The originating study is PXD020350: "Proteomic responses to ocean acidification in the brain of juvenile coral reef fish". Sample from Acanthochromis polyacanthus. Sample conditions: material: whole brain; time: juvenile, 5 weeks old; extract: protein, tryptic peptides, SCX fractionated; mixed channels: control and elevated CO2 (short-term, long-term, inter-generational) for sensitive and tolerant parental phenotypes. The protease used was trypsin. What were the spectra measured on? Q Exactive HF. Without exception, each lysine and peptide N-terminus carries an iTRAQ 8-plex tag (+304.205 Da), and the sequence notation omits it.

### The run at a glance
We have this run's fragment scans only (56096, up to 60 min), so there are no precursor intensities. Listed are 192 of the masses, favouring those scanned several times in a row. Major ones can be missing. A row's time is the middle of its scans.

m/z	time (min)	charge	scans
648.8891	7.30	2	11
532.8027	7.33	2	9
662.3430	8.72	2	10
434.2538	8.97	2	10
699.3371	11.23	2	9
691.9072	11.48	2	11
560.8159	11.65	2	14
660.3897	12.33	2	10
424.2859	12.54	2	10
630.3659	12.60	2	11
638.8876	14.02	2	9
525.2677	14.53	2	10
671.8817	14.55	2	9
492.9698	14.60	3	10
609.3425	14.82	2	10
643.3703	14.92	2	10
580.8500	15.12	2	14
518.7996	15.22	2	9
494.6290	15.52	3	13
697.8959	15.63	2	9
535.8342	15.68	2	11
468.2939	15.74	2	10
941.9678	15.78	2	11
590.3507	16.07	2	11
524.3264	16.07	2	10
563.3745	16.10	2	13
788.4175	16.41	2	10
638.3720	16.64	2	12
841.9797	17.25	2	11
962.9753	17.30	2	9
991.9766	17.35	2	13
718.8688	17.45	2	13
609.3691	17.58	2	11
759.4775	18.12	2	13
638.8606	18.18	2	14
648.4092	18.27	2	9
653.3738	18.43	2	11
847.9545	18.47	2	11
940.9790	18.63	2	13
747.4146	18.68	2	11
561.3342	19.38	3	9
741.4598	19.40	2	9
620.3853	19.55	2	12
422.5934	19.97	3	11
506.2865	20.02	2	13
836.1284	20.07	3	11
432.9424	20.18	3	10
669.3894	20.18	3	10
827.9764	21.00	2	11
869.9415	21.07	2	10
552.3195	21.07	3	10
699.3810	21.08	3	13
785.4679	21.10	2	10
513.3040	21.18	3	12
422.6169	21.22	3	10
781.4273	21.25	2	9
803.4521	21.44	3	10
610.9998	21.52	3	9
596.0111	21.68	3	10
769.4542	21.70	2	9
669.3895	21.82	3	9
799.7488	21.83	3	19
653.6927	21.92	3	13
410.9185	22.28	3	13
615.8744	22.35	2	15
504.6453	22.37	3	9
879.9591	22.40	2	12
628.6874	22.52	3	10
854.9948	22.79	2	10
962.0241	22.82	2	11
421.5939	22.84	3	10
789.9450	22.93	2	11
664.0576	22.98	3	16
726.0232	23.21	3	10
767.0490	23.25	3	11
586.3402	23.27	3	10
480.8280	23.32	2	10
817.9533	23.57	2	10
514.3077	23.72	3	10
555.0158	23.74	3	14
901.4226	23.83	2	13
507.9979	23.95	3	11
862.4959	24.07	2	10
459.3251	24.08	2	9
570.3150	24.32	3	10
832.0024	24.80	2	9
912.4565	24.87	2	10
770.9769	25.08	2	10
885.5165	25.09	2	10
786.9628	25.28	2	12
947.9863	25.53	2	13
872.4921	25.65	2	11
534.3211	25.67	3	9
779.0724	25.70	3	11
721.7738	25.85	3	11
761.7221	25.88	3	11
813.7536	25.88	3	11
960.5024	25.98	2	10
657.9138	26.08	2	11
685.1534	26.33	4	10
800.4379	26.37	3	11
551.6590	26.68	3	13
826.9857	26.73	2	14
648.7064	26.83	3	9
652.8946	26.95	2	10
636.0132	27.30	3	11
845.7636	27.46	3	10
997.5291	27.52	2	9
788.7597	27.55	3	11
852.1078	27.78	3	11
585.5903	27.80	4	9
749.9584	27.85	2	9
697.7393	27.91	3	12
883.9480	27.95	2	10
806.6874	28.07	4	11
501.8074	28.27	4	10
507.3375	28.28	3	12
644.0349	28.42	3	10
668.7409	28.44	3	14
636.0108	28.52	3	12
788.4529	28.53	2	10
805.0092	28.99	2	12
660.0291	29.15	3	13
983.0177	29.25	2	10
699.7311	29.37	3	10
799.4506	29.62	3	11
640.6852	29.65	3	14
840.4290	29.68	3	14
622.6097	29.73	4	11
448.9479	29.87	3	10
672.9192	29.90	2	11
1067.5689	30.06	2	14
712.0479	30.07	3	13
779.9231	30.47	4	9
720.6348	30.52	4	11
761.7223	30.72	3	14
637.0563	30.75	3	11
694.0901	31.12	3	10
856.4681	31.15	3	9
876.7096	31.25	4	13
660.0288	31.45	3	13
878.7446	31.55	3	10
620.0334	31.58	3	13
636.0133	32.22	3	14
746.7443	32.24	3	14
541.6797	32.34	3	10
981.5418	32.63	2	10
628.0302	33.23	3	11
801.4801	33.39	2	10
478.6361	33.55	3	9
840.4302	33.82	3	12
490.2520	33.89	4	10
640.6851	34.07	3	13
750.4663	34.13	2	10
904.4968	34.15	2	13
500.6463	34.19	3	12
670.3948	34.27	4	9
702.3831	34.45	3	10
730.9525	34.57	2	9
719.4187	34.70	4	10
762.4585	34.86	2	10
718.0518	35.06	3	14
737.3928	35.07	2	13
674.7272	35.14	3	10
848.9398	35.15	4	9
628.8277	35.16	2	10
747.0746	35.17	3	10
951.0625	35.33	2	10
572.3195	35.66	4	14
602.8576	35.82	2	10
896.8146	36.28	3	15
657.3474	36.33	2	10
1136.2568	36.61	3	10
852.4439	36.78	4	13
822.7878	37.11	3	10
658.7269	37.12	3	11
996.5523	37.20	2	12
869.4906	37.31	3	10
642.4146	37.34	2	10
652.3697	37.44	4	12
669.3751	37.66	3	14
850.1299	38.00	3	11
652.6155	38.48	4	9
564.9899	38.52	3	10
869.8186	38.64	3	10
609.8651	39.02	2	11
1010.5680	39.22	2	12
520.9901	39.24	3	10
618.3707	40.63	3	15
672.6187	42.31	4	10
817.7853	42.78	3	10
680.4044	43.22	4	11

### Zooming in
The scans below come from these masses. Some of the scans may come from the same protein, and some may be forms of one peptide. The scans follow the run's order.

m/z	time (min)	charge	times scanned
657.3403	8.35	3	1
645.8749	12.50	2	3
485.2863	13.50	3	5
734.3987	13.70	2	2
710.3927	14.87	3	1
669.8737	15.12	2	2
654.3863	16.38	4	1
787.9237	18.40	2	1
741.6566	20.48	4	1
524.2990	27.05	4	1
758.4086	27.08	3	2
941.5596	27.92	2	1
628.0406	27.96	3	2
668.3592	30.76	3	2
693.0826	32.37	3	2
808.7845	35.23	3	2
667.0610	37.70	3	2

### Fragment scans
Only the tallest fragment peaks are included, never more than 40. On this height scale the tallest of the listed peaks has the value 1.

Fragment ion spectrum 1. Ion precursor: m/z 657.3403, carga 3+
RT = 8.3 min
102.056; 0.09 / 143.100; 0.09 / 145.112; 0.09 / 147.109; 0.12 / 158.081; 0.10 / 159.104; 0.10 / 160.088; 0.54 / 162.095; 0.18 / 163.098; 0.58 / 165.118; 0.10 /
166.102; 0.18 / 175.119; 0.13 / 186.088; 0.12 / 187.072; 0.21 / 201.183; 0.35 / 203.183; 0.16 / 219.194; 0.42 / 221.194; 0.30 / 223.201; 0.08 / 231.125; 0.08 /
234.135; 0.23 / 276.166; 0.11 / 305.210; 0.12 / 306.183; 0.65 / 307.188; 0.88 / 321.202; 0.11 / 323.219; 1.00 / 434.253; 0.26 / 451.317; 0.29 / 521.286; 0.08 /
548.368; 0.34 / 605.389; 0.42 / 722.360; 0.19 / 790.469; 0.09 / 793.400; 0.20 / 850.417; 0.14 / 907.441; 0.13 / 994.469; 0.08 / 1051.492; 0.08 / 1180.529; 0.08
Assigned peaks: y1 = 451.32; y2 = 548.37; y3 = 605.39; y5 = 790.47; b1 = 434.25; b2 = 521.29; b5 = 722.36; b6 = 793.40; b7 = 850.42; b8 = 907.44; b9 = 994.47; b10 = 1051.49; b11 = 1180.53; int(GGA) = 186.09; immonium E = 102.06; tag ion = 305.21
Rank 1: ESSGGAGGSGEGQGPK (very strong, 99%)
Source protein: Bifunctional glutamate/proline--tRNA ligase (A0A3Q1EBQ1)

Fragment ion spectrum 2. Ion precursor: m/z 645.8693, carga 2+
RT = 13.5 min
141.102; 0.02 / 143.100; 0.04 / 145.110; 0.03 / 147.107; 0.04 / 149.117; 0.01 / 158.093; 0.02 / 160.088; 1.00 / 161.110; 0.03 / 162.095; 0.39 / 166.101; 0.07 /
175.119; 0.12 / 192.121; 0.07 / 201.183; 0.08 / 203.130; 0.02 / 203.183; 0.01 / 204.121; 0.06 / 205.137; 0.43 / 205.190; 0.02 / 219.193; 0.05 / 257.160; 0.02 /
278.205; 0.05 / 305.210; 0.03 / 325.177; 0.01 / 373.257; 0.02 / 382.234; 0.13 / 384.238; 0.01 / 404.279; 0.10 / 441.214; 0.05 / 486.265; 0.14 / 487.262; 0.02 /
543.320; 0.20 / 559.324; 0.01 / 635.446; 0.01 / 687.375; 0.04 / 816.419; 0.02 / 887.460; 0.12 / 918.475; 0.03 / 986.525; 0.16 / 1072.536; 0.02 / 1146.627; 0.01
Assigned peaks: y1 = 175.12; y3 = 373.26; y5 = 559.32; y6 = 687.38; y7 = 816.42; y8 = 887.46; b1 = 404.28; b6 = 918.48; y1-NH3 = 158.09; y2-NH3 = 257.16; tag ion = 305.21
Rank 1: VAEQGEVVR (strong, 90%)
Source protein: Bifunctional glutamate/proline--tRNA ligase (A0A3Q1EBQ1)

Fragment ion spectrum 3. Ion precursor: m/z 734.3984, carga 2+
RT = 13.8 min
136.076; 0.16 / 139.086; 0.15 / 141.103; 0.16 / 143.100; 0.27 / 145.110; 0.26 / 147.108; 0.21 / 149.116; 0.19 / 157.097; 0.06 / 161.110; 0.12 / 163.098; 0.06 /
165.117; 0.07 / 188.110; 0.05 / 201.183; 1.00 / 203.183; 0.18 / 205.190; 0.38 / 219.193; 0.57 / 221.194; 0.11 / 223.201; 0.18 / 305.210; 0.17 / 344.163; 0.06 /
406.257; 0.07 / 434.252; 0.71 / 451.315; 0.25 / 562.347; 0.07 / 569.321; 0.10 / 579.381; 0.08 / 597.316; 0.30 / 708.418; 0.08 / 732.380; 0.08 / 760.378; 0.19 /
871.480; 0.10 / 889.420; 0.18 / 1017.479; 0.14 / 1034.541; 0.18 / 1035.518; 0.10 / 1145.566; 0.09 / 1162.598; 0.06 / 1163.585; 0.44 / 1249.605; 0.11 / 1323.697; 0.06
Assigned peaks: none
Rank 1: no reliable match

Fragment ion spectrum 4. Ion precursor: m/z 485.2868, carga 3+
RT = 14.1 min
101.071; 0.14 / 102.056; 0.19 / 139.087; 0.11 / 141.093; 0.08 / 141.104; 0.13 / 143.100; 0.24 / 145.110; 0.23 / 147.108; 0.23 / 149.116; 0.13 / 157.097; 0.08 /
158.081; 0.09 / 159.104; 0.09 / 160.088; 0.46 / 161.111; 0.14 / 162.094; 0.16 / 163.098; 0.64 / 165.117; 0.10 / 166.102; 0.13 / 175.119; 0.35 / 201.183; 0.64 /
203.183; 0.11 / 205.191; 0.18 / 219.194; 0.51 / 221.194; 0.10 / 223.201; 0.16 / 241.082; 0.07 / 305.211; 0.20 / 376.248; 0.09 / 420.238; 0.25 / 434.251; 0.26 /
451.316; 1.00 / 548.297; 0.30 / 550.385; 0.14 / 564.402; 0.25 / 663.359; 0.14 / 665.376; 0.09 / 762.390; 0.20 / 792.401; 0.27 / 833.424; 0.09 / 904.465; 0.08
Assigned peaks: y1 = 451.32; y2 = 550.39; b1 = 420.24; b2 = 548.30; b4 = 762.39; b5 = 833.42; b6 = 904.47; immonium Q = 101.07; tag ion = 305.21
Rank 1: DQVDAAVK (very strong, 99%)
Source protein: Bifunctional glutamate/proline--tRNA ligase (A0A3Q1EBQ1)

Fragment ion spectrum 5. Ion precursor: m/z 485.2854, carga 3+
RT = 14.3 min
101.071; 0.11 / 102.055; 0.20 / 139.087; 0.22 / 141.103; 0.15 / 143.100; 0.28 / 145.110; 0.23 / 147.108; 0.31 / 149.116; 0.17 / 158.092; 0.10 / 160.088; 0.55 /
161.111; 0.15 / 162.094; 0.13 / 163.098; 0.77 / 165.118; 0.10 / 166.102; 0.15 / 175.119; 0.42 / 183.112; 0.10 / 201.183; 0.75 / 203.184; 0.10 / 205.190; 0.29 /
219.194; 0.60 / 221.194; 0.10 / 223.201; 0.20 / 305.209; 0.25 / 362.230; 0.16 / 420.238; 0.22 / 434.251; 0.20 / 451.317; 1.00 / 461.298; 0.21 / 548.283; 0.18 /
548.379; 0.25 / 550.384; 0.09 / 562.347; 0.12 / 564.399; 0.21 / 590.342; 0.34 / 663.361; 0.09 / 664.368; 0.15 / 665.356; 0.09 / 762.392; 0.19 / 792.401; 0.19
The same precursor as scan 4 and at about the same time. Shared peaks include that scan's b1, b4, y1 and y2.
Assigned peaks: y1 = 451.32; y2 = 550.38; b1 = 420.24; b4 = 762.39; immonium Q = 101.07
Rank 1: DQVDAAVK (strong, 90%)
Source protein: Bifunctional glutamate/proline--tRNA ligase (A0A3Q1EBQ1)

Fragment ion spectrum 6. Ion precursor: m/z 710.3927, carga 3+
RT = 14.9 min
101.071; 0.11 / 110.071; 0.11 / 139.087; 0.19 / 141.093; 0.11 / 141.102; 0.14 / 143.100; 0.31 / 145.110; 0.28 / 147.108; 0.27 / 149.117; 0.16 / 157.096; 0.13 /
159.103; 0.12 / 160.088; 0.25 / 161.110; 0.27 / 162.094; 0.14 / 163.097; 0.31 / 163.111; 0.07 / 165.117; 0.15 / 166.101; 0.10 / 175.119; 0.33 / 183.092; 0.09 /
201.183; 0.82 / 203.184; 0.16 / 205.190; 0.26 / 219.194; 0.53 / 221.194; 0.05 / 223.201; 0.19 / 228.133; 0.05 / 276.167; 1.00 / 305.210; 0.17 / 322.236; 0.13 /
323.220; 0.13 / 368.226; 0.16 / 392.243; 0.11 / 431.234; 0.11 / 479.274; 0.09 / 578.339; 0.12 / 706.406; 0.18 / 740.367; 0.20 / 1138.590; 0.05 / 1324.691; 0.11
Assigned peaks: y1 = 175.12; y2 = 276.17; y7 = 1138.59; y9 = 1324.69; b1 = 392.24; b2 = 479.27; b3 = 578.34; b4 = 706.41; immonium Q = 101.07; tag ion = 305.21
Rank 1: SSVQVSVEEGKDTR (very strong, 99%)
Source protein: Bifunctional glutamate/proline--tRNA ligase (A0A3Q1EBQ1)

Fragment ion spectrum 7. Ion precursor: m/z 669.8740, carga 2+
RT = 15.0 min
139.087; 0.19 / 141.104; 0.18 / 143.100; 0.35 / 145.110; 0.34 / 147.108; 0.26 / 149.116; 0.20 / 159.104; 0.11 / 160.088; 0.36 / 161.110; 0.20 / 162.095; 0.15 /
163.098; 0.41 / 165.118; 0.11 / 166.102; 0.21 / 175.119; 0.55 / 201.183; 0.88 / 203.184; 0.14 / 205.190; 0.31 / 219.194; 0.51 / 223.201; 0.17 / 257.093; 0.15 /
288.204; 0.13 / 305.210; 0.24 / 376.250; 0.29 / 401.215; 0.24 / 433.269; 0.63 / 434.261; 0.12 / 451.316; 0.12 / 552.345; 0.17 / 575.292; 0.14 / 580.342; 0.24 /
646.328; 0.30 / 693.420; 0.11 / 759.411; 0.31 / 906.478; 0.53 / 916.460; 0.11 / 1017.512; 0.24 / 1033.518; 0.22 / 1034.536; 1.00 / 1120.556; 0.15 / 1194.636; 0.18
Assigned peaks: y1 = 175.12; y6 = 575.29; y7 = 646.33; y8 = 759.41; y9 = 906.48; b1 = 433.27; b2 = 580.34; b3 = 693.42; a2 = 552.35
Rank 1: QFIAAQGGSR (very strong, 99%)
Source protein: Bifunctional glutamate/proline--tRNA ligase (A0A3Q1EBQ1)

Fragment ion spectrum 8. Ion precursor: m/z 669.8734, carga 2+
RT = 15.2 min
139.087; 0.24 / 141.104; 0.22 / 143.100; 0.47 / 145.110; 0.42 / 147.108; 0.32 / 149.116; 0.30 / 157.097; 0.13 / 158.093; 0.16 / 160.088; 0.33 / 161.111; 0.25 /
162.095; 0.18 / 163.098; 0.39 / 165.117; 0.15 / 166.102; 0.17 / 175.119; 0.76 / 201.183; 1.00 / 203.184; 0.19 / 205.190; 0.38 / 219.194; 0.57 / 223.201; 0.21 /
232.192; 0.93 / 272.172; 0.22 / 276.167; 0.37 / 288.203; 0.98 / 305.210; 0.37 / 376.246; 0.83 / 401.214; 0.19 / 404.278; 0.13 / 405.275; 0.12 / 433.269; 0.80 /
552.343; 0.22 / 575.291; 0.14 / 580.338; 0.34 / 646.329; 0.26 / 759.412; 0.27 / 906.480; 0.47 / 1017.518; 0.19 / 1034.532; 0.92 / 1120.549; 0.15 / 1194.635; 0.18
Same precursor as scan 7 and at about the same time. Shared peaks include scan 7's b1, b2, y1, y6, y7, y8 and y9.
Assigned peaks: y1 = 175.12; y6 = 575.29; y7 = 646.33; y8 = 759.41; y9 = 906.48; b1 = 433.27; b2 = 580.34; y1-NH3 = 158.09; a1 = 405.28; a2 = 552.34
Rank 1: QFIAAQGGSR (very strong, 99%)
Source protein: Bifunctional glutamate/proline--tRNA ligase (A0A3Q1EBQ1)

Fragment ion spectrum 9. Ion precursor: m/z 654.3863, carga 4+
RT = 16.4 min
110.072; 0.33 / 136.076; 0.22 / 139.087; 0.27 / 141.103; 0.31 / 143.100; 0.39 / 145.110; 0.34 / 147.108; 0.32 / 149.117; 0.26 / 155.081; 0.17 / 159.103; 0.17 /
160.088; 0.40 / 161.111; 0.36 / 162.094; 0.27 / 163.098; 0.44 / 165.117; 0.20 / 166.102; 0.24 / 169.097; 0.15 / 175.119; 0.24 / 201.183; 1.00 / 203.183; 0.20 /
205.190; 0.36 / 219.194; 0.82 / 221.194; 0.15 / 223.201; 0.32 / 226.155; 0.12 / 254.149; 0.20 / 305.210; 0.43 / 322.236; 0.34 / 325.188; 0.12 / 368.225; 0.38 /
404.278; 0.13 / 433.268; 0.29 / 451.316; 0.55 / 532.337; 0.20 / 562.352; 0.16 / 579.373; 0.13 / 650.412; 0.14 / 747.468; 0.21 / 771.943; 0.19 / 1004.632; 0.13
Assigned peaks: y1 = 451.32; y2 = 579.37; y3 = 650.41; y4 = 747.47; b1 = 433.27; b2 = 532.34; b8^2 = 771.94; y2-NH3 = 562.35; immonium Y = 136.08; tag ion = 305.21
Rank 1: QVTGQEYKPGVAPAQK picked at isotope +1 (strong, 90%)
Source protein: Bifunctional glutamate/proline--tRNA ligase (A0A3Q1EBQ1)

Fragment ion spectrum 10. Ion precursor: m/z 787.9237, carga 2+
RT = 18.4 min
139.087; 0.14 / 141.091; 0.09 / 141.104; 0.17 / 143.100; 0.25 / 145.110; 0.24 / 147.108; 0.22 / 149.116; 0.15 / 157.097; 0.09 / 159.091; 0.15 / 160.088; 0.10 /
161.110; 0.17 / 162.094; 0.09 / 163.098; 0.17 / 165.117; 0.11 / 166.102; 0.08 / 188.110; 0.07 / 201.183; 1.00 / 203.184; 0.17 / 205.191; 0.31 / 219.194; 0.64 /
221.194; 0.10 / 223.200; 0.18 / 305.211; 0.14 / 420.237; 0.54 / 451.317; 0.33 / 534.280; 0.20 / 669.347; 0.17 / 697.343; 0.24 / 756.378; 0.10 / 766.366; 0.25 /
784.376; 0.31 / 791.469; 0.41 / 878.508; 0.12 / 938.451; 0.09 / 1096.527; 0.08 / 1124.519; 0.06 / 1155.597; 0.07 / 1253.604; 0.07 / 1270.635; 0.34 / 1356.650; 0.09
Assigned peaks: y1 = 451.32; y4 = 791.47; y5 = 878.51; y7 = 1155.60; b1 = 420.24; b2 = 534.28; b3 = 697.34; b4 = 784.38; b6 = 938.45; b7 = 1124.52; b4-H2O = 766.37; a3 = 669.35; a4 = 756.38; a7 = 1096.53; immonium W = 159.09; tag ion = 305.21
Rank 1: DNYSPGWK (very strong, 99%)
Source protein: Bifunctional glutamate/proline--tRNA ligase (A0A3Q1EBQ1)

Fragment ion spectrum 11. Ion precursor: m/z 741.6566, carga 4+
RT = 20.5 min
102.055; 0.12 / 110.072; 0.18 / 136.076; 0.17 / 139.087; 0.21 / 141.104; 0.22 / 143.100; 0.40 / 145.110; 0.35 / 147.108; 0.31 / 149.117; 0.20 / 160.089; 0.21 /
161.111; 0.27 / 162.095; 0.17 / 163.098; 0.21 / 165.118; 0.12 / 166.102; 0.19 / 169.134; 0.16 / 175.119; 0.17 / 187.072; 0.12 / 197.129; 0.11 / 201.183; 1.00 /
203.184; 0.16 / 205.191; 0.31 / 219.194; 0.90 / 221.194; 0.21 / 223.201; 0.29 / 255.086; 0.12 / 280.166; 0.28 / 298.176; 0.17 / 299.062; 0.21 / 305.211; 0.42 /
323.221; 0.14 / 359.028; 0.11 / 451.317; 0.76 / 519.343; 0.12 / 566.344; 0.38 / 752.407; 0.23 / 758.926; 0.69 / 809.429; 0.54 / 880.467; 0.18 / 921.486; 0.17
Assigned peaks: y1 = 451.32; y2 = 566.34; y4 = 752.41; y5 = 809.43; y6 = 880.47; b2 = 519.34; b6 = 921.49; b8^2 = 758.93; int(PVT-H2O) = 280.17; int(PVT) = 298.18; immonium E = 102.06; immonium Y = 136.08; tag ion = 305.21
Rank 1: TLTGEDYKPVTAAGAAGGEDK (strong, 90%)
Source protein: Bifunctional glutamate/proline--tRNA ligase (A0A3Q1EBQ1)

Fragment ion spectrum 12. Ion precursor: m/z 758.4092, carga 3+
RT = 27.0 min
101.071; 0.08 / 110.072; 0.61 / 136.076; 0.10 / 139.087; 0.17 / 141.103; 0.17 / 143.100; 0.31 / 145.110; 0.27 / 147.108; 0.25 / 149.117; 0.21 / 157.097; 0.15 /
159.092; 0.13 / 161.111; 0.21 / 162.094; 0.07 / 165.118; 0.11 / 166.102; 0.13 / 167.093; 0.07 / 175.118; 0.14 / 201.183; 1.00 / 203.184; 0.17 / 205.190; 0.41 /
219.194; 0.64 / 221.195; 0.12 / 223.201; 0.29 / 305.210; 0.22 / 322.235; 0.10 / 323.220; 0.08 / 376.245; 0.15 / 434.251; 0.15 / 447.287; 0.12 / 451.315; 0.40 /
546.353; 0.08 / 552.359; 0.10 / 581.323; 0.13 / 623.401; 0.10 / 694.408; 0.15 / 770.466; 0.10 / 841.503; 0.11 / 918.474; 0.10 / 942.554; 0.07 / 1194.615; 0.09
Assigned peaks: y1 = 451.32; y2 = 552.36; y3 = 623.40; y4 = 770.47; y5 = 841.50; y6 = 942.55; b1 = 434.25; b2 = 581.32; b3 = 694.41; b7 = 1194.62; immonium Q = 101.07; immonium H = 110.07; immonium W = 159.09; tag ion = 305.21
Rank 1: EFLWQEGHTAFATK (very strong, 99%)
Source protein: Bifunctional glutamate/proline--tRNA ligase (A0A3Q1EBQ1)

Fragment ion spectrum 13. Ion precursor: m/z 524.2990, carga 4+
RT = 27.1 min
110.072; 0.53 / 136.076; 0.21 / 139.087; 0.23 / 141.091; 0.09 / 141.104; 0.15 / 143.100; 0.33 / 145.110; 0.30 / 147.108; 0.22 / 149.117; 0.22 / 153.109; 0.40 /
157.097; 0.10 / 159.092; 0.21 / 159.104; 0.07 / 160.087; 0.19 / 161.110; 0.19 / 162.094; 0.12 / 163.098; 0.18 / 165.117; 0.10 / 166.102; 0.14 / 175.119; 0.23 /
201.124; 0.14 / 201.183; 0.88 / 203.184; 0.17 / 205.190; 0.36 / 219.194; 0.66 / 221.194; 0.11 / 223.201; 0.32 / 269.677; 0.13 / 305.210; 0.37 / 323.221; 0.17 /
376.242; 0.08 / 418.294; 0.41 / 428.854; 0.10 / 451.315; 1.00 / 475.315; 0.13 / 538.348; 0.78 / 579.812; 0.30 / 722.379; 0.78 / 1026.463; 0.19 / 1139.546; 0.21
Assigned peaks: y1 = 451.32; y2 = 538.35; y2^2 = 269.68; b1 = 418.29; b2 = 475.32; b7^2 = 579.81; b10^2 = 722.38; immonium W = 159.09; tag ion = 305.21
Rank 1: LGWERPDLGDLSK (very strong, 99%)
Source protein: NADH dehydrogenase [ubiquinone] 1 alpha subcomplex subunit 8 (A0A3Q1F7H5)

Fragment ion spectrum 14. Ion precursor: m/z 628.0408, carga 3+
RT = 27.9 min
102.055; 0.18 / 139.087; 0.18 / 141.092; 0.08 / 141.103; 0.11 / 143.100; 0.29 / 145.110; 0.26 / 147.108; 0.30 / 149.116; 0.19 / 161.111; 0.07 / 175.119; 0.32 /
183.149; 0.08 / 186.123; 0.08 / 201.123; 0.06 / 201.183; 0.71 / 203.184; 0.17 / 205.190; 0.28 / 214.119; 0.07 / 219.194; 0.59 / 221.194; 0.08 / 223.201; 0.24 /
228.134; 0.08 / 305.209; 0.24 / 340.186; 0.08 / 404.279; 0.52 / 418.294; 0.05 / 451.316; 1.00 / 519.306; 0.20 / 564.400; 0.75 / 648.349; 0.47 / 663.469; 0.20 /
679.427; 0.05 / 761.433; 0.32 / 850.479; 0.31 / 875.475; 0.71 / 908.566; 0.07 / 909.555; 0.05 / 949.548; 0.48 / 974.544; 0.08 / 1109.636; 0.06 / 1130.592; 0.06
Assigned peaks: y1 = 451.32; y2 = 564.40; y3 = 663.47; y6 = 908.57; b1 = 404.28; b2 = 519.31; b3 = 648.35; b4 = 761.43; b5 = 875.48; b6 = 974.54; b8-H2O = 1130.59; int(NV-CO) = 186.12; int(NV) = 214.12; int(IN) = 228.13; immonium E = 102.06; tag ion = 305.21
Rank 1: VDEINVSSAVLK (very strong, 99%)
Source protein: NADH dehydrogenase [ubiquinone] 1 alpha subcomplex subunit 8 (A0A3Q1F7H5)

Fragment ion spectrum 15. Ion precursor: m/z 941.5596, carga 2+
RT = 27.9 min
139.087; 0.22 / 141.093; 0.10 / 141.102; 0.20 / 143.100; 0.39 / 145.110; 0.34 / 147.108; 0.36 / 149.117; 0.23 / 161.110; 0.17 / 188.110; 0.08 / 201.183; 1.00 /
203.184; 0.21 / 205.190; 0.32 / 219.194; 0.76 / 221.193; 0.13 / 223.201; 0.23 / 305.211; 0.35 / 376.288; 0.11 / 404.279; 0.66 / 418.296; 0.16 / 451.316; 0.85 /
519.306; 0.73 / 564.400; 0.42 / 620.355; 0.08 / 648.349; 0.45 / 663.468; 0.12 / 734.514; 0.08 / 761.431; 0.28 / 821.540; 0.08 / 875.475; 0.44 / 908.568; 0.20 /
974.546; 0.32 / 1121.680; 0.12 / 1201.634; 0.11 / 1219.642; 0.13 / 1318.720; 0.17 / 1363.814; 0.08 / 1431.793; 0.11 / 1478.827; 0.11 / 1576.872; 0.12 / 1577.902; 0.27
Same neutral mass as scan 14, at another charge and at about the same time. Shared peaks include scan 14's b3, b4, b5, b6, y1, y2, y3 and y6.
Assigned peaks: y1 = 451.32; y2 = 564.40; y3 = 663.47; y5 = 821.54; y6 = 908.57; y8 = 1121.68; y10 = 1363.81; y11 = 1478.83; b1 = 404.28; b2 = 519.31; b3 = 648.35; b4 = 761.43; b5 = 875.48; b6 = 974.55; b9 = 1219.64; b10 = 1318.72; b11 = 1431.79; b9-H2O = 1201.63; a1 = 376.29; a3 = 620.36; tag ion = 305.21
Rank 1: VDEINVSSAVLK (very strong, 99%)
Source protein: NADH dehydrogenase [ubiquinone] 1 alpha subcomplex subunit 8 (A0A3Q1F7H5)

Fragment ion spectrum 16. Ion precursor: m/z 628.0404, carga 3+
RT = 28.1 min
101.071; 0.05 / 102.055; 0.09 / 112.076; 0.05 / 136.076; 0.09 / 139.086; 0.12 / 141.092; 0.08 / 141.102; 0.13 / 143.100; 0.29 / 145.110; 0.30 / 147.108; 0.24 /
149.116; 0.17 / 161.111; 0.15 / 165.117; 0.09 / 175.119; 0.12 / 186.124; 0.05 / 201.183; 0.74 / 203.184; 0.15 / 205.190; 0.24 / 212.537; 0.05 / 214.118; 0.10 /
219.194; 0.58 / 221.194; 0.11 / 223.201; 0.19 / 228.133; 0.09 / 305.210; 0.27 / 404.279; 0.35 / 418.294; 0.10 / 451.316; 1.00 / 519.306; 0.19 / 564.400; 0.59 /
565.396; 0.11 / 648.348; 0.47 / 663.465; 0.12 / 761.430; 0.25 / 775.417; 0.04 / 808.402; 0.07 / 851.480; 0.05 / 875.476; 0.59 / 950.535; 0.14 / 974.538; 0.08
Same precursor as scan 14 and at about the same time. Recurring here: scan 14's b2, b3, b4, b5, b6, y1, y2 and y3.
Assigned peaks: y1 = 451.32; y2 = 564.40; y3 = 663.47; b1 = 404.28; b2 = 519.31; b3 = 648.35; b4 = 761.43; b5 = 875.48; b6 = 974.54; int(NV-CO) = 186.12; int(NV) = 214.12; int(IN) = 228.13; immonium E = 102.06; tag ion = 305.21
Rank 1: VDEINVSSAVLK (very strong, 99%)
Source protein: NADH dehydrogenase [ubiquinone] 1 alpha subcomplex subunit 8 (A0A3Q1F7H5)

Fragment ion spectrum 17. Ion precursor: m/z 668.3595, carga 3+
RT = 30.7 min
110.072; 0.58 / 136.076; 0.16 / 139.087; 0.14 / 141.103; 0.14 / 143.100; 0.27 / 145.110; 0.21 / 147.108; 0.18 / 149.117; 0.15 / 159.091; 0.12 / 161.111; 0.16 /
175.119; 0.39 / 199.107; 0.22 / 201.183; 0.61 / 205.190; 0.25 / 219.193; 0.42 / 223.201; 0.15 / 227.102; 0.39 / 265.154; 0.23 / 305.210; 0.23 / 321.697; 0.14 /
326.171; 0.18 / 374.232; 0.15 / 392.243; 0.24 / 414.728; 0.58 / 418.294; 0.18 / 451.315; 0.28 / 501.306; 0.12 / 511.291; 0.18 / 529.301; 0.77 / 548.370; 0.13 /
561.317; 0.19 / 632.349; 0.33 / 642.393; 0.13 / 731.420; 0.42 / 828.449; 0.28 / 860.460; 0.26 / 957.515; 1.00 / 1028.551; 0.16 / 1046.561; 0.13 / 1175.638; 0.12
Assigned peaks: y1 = 175.12; y4 = 561.32; y5 = 632.35; y6 = 731.42; y7 = 860.46; y8 = 957.52; y9 = 1028.55; b1 = 392.24; b2 = 529.30; b2^2 = 265.15; b3 = 642.39; b3^2 = 321.70; b5 = 828.45; b5^2 = 414.73; b7 = 1046.56; b2-H2O = 511.29; a2 = 501.31; int(PE-CO) = 199.11; int(PE) = 227.10; int(PEV) = 326.17; immonium H = 110.07; immonium W = 159.09; tag ion = 305.21
Rank 1: SHIADFAPEVAWVTR (very strong, 99%)
Source protein: Bifunctional glutamate/proline--tRNA ligase (A0A3Q1EBQ1)

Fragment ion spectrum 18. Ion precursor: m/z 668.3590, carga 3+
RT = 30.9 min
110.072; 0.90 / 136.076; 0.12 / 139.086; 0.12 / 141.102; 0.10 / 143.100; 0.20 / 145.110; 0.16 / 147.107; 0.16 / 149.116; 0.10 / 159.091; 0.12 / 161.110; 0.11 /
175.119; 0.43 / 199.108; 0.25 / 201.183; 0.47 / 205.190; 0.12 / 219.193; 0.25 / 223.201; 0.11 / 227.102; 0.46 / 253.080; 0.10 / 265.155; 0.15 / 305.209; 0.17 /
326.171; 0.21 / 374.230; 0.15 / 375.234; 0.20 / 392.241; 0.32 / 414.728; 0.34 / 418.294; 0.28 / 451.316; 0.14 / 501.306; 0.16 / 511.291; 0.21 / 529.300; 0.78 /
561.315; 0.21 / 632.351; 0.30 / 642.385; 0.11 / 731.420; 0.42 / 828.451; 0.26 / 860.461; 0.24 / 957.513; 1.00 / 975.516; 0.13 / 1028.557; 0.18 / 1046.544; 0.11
The same precursor as scan 17 and at about the same time. Recurring here: scan 17's b7, y1, y4, y5, y6, y7, y8 and y9.
Assigned peaks: y1 = 175.12; y3 = 375.23; y4 = 561.32; y5 = 632.35; y6 = 731.42; y7 = 860.46; y8 = 957.51; y9 = 1028.56; b1 = 392.24; b2 = 529.30; b2^2 = 265.16; b3 = 642.39; b5 = 828.45; b5^2 = 414.73; b6 = 975.52; b7 = 1046.54; b2-H2O = 511.29; a2 = 501.31; int(PE-CO) = 199.11; int(PE) = 227.10; int(PEV) = 326.17; immonium H = 110.07; immonium W = 159.09; tag ion = 305.21
Rank 1: SHIADFAPEVAWVTR (very strong, 99%)
Source protein: Bifunctional glutamate/proline--tRNA ligase (A0A3Q1EBQ1)

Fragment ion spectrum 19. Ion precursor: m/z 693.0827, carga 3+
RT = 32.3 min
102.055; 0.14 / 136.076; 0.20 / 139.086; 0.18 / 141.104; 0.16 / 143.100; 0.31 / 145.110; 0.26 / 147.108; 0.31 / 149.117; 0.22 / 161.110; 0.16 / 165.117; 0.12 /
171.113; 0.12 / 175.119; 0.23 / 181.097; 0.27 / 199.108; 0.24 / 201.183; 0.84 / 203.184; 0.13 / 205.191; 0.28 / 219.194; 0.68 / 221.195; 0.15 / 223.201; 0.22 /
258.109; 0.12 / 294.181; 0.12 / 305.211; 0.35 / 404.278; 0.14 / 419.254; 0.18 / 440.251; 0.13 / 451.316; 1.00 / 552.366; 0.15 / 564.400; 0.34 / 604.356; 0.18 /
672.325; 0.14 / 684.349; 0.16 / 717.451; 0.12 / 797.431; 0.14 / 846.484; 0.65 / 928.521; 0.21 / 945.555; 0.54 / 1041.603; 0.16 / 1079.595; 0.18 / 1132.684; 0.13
Assigned peaks: y1 = 451.32; y2 = 564.40; y7 = 1132.68; b3 = 604.36; b5 = 846.48; b6 = 945.56; int(PTLQ) = 440.25; immonium E = 102.06; tag ion = 305.21
Rank 1: PTTLEVPTLQELK (very strong, 99%)
Source protein: NADH dehydrogenase [ubiquinone] 1 alpha subcomplex subunit 8 (A0A3Q1F7H5)

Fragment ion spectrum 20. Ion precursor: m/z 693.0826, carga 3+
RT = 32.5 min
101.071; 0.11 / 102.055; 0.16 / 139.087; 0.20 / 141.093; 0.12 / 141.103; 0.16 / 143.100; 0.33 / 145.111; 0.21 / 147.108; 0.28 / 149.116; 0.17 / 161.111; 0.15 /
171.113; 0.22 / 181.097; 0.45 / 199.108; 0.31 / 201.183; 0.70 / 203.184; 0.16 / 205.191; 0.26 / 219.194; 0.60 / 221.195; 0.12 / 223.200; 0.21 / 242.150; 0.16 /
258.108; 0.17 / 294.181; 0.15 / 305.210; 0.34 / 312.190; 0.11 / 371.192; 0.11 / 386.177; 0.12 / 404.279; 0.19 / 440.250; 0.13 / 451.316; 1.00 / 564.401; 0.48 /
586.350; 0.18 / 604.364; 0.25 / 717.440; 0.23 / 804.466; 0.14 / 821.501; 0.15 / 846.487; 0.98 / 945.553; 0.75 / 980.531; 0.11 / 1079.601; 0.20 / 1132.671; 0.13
Same precursor as scan 19 and at about the same time. Recurring here: that scan's b3, b5, b6, y1, y2 and y7.
Assigned peaks: y1 = 451.32; y2 = 564.40; y4 = 821.50; y7 = 1132.67; b3 = 604.36; b4 = 717.44; b5 = 846.49; b6 = 945.55; y4-NH3 = 804.47; b3-H2O = 586.35; int(PTL-H2O) = 294.18; int(PTL) = 312.19; int(LQE) = 371.19; int(PTLQ) = 440.25; immonium Q = 101.07; immonium E = 102.06; tag ion = 305.21
Rank 1: PTTLEVPTLQELK (very strong, 99%)
Source protein: NADH dehydrogenase [ubiquinone] 1 alpha subcomplex subunit 8 (A0A3Q1F7H5)

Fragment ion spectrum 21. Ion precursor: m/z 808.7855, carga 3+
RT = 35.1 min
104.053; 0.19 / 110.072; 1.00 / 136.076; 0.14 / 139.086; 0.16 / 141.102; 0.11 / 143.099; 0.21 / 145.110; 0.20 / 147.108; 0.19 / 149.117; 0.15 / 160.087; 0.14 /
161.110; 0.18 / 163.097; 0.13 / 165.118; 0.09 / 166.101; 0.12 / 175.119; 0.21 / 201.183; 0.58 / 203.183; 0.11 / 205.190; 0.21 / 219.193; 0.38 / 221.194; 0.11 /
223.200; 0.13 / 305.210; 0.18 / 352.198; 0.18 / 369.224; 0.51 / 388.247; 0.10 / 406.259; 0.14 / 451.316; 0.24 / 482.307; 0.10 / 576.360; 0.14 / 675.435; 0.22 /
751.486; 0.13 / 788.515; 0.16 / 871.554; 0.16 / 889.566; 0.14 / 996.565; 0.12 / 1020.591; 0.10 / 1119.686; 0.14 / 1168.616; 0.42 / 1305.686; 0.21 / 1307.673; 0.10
Assigned peaks: y1 = 175.12; y3 = 369.22; y4 = 482.31; y7 = 751.49; y9 = 996.57; y11 = 1168.62; y12 = 1305.69; b1 = 406.26; b3 = 576.36; b4 = 675.44; b5 = 788.52; b6 = 889.57; b7 = 1020.59; b8 = 1119.69; y3-NH3 = 352.20; b6-H2O = 871.55; immonium M = 104.05; immonium H = 110.07; tag ion = 305.21
Rank 1: TIGVLTMVHGDNMGLVLPPR (very strong, 99%)
Source protein: Bifunctional glutamate/proline--tRNA ligase (A0A3Q1EBQ1)

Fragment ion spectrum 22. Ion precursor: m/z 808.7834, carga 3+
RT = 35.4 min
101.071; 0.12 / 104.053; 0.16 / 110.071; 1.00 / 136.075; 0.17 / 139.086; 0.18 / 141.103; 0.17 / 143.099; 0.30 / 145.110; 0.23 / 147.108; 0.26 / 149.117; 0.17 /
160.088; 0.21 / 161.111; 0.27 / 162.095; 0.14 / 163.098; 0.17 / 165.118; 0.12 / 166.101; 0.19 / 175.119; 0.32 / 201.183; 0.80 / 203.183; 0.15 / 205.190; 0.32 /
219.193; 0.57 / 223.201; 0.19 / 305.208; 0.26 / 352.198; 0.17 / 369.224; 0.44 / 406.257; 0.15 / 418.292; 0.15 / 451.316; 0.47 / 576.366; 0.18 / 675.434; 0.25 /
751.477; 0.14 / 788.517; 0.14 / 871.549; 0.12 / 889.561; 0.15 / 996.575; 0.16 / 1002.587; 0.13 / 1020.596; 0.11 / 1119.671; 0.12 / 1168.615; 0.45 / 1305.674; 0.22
The same precursor as scan 21 and at about the same time. Shared peaks include that scan's b7, b8, y1, y3, y7, y9, y11 and y12.
Assigned peaks: y1 = 175.12; y3 = 369.22; y7 = 751.48; y9 = 996.58; y11 = 1168.62; y12 = 1305.67; b1 = 406.26; b3 = 576.37; b4 = 675.43; b5 = 788.52; b6 = 889.56; b7 = 1020.60; b8 = 1119.67; y3-NH3 = 352.20; b6-H2O = 871.55; b7-H2O = 1002.59; immonium M = 104.05; immonium H = 110.07
Rank 1: TIGVLTMVHGDNMGLVLPPR (very strong, 99%)
Source protein: Bifunctional glutamate/proline--tRNA ligase (A0A3Q1EBQ1)

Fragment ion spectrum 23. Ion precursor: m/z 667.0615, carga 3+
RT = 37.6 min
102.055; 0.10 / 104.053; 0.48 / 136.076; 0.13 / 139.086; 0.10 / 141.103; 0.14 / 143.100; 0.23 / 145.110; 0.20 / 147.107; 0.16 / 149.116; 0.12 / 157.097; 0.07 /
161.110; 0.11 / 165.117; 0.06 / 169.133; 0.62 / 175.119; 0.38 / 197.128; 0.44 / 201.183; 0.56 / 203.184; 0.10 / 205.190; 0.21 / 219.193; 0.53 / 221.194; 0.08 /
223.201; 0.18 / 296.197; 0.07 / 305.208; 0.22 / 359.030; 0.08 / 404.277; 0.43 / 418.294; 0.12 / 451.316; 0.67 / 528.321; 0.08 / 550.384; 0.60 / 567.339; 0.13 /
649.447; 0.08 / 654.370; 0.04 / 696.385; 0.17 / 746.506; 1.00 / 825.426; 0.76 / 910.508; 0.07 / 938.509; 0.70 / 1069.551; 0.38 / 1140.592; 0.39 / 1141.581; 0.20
Assigned peaks: y1 = 451.32; y2 = 550.38; y3 = 649.45; y4 = 746.51; b1 = 404.28; b2 = 567.34; b3 = 696.39; b4 = 825.43; b5 = 938.51; b6 = 1069.55; b7 = 1140.59; int(PV-CO) = 169.13; int(PV) = 197.13; int(PVV) = 296.20; immonium E = 102.06; immonium M = 104.05; immonium Y = 136.08; tag ion = 305.21
Rank 1: VYEELMAIPVVK (very strong, 99%)
Source protein: Bifunctional glutamate/proline--tRNA ligase (A0A3Q1EBQ1)

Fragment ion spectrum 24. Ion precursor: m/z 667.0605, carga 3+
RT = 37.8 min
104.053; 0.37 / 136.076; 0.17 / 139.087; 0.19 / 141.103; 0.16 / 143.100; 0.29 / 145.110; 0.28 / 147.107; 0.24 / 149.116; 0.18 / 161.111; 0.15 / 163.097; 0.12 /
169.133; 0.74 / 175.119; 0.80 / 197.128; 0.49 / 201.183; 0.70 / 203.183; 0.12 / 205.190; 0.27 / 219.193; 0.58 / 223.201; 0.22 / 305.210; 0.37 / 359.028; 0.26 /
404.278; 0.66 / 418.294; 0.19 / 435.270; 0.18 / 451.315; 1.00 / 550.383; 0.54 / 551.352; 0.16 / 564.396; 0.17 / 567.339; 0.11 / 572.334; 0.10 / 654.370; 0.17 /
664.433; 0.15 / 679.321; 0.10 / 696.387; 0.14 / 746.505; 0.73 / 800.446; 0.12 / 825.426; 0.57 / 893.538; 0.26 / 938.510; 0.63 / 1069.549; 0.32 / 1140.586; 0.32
Same precursor as scan 23 and at about the same time. Shared peaks include that scan's b3, b4, b5, b6, b7, y1, y2 and y4.
Assigned peaks: y1 = 451.32; y2 = 550.38; y4 = 746.51; y9^3 = 435.27; b1 = 404.28; b2 = 567.34; b3 = 696.39; b4 = 825.43; b5 = 938.51; b6 = 1069.55; b7 = 1140.59; int(PV-CO) = 169.13; int(PV) = 197.13; immonium M = 104.05; immonium Y = 136.08; tag ion = 305.21
Rank 1: VYEELMAIPVVK (very strong, 99%)
Source protein: Bifunctional glutamate/proline--tRNA ligase (A0A3Q1EBQ1)

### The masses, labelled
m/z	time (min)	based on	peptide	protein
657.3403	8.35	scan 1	ESSGGAGGSGEGQGPK	Bifunctional glutamate/proline--tRNA ligase (A0A3Q1EBQ1)
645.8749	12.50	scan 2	VAEQGEVVR	Bifunctional glutamate/proline--tRNA ligase (A0A3Q1EBQ1)
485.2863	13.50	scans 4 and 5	DQVDAAVK	Bifunctional glutamate/proline--tRNA ligase (A0A3Q1EBQ1)
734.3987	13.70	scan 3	unknown	-
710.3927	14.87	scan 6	SSVQVSVEEGKDTR	Bifunctional glutamate/proline--tRNA ligase (A0A3Q1EBQ1)
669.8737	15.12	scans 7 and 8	QFIAAQGGSR	Bifunctional glutamate/proline--tRNA ligase (A0A3Q1EBQ1)
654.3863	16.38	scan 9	QVTGQEYKPGVAPAQK picked at isotope +1	Bifunctional glutamate/proline--tRNA ligase (A0A3Q1EBQ1)
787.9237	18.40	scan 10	DNYSPGWK	Bifunctional glutamate/proline--tRNA ligase (A0A3Q1EBQ1)
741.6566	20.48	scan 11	TLTGEDYKPVTAAGAAGGEDK	Bifunctional glutamate/proline--tRNA ligase (A0A3Q1EBQ1)
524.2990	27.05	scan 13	LGWERPDLGDLSK	NADH dehydrogenase [ubiquinone] 1 alpha subcomplex subunit 8 (A0A3Q1F7H5)
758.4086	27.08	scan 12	EFLWQEGHTAFATK	Bifunctional glutamate/proline--tRNA ligase (A0A3Q1EBQ1)
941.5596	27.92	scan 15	VDEINVSSAVLK	NADH dehydrogenase [ubiquinone] 1 alpha subcomplex subunit 8 (A0A3Q1F7H5)
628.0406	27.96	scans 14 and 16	VDEINVSSAVLK	NADH dehydrogenase [ubiquinone] 1 alpha subcomplex subunit 8 (A0A3Q1F7H5)
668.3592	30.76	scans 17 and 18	SHIADFAPEVAWVTR	Bifunctional glutamate/proline--tRNA ligase (A0A3Q1EBQ1)
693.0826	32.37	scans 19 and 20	PTTLEVPTLQELK	NADH dehydrogenase [ubiquinone] 1 alpha subcomplex subunit 8 (A0A3Q1F7H5)
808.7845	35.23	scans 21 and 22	TIGVLTMVHGDNMGLVLPPR	Bifunctional glutamate/proline--tRNA ligase (A0A3Q1EBQ1)
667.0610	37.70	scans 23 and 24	VYEELMAIPVVK	Bifunctional glutamate/proline--tRNA ligase (A0A3Q1EBQ1)

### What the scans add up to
- Scans 1, 2, 4, 5, 6, 7, 8, 9, 10, 11, 12, 17, 18, 21, 22, 23 and 24: 12 peptides of Bifunctional glutamate/proline--tRNA ligase (A0A3Q1EBQ1). These scans cover residues 26-39, 460-469, 728-735, 746-761, 783-791, 896-916, 947-962, 1045-1059, 1119-1132, 1149-1160, 1232-1251 and 1300-1307 of its 1465 residues.
- Scans 13, 14, 15, 16, 19 and 20: 3 peptides of NADH dehydrogenase [ubiquinone] 1 alpha subcomplex subunit 8 (A0A3Q1F7H5). These scans cover residues 2-26 and 115-127 of its 172 residues.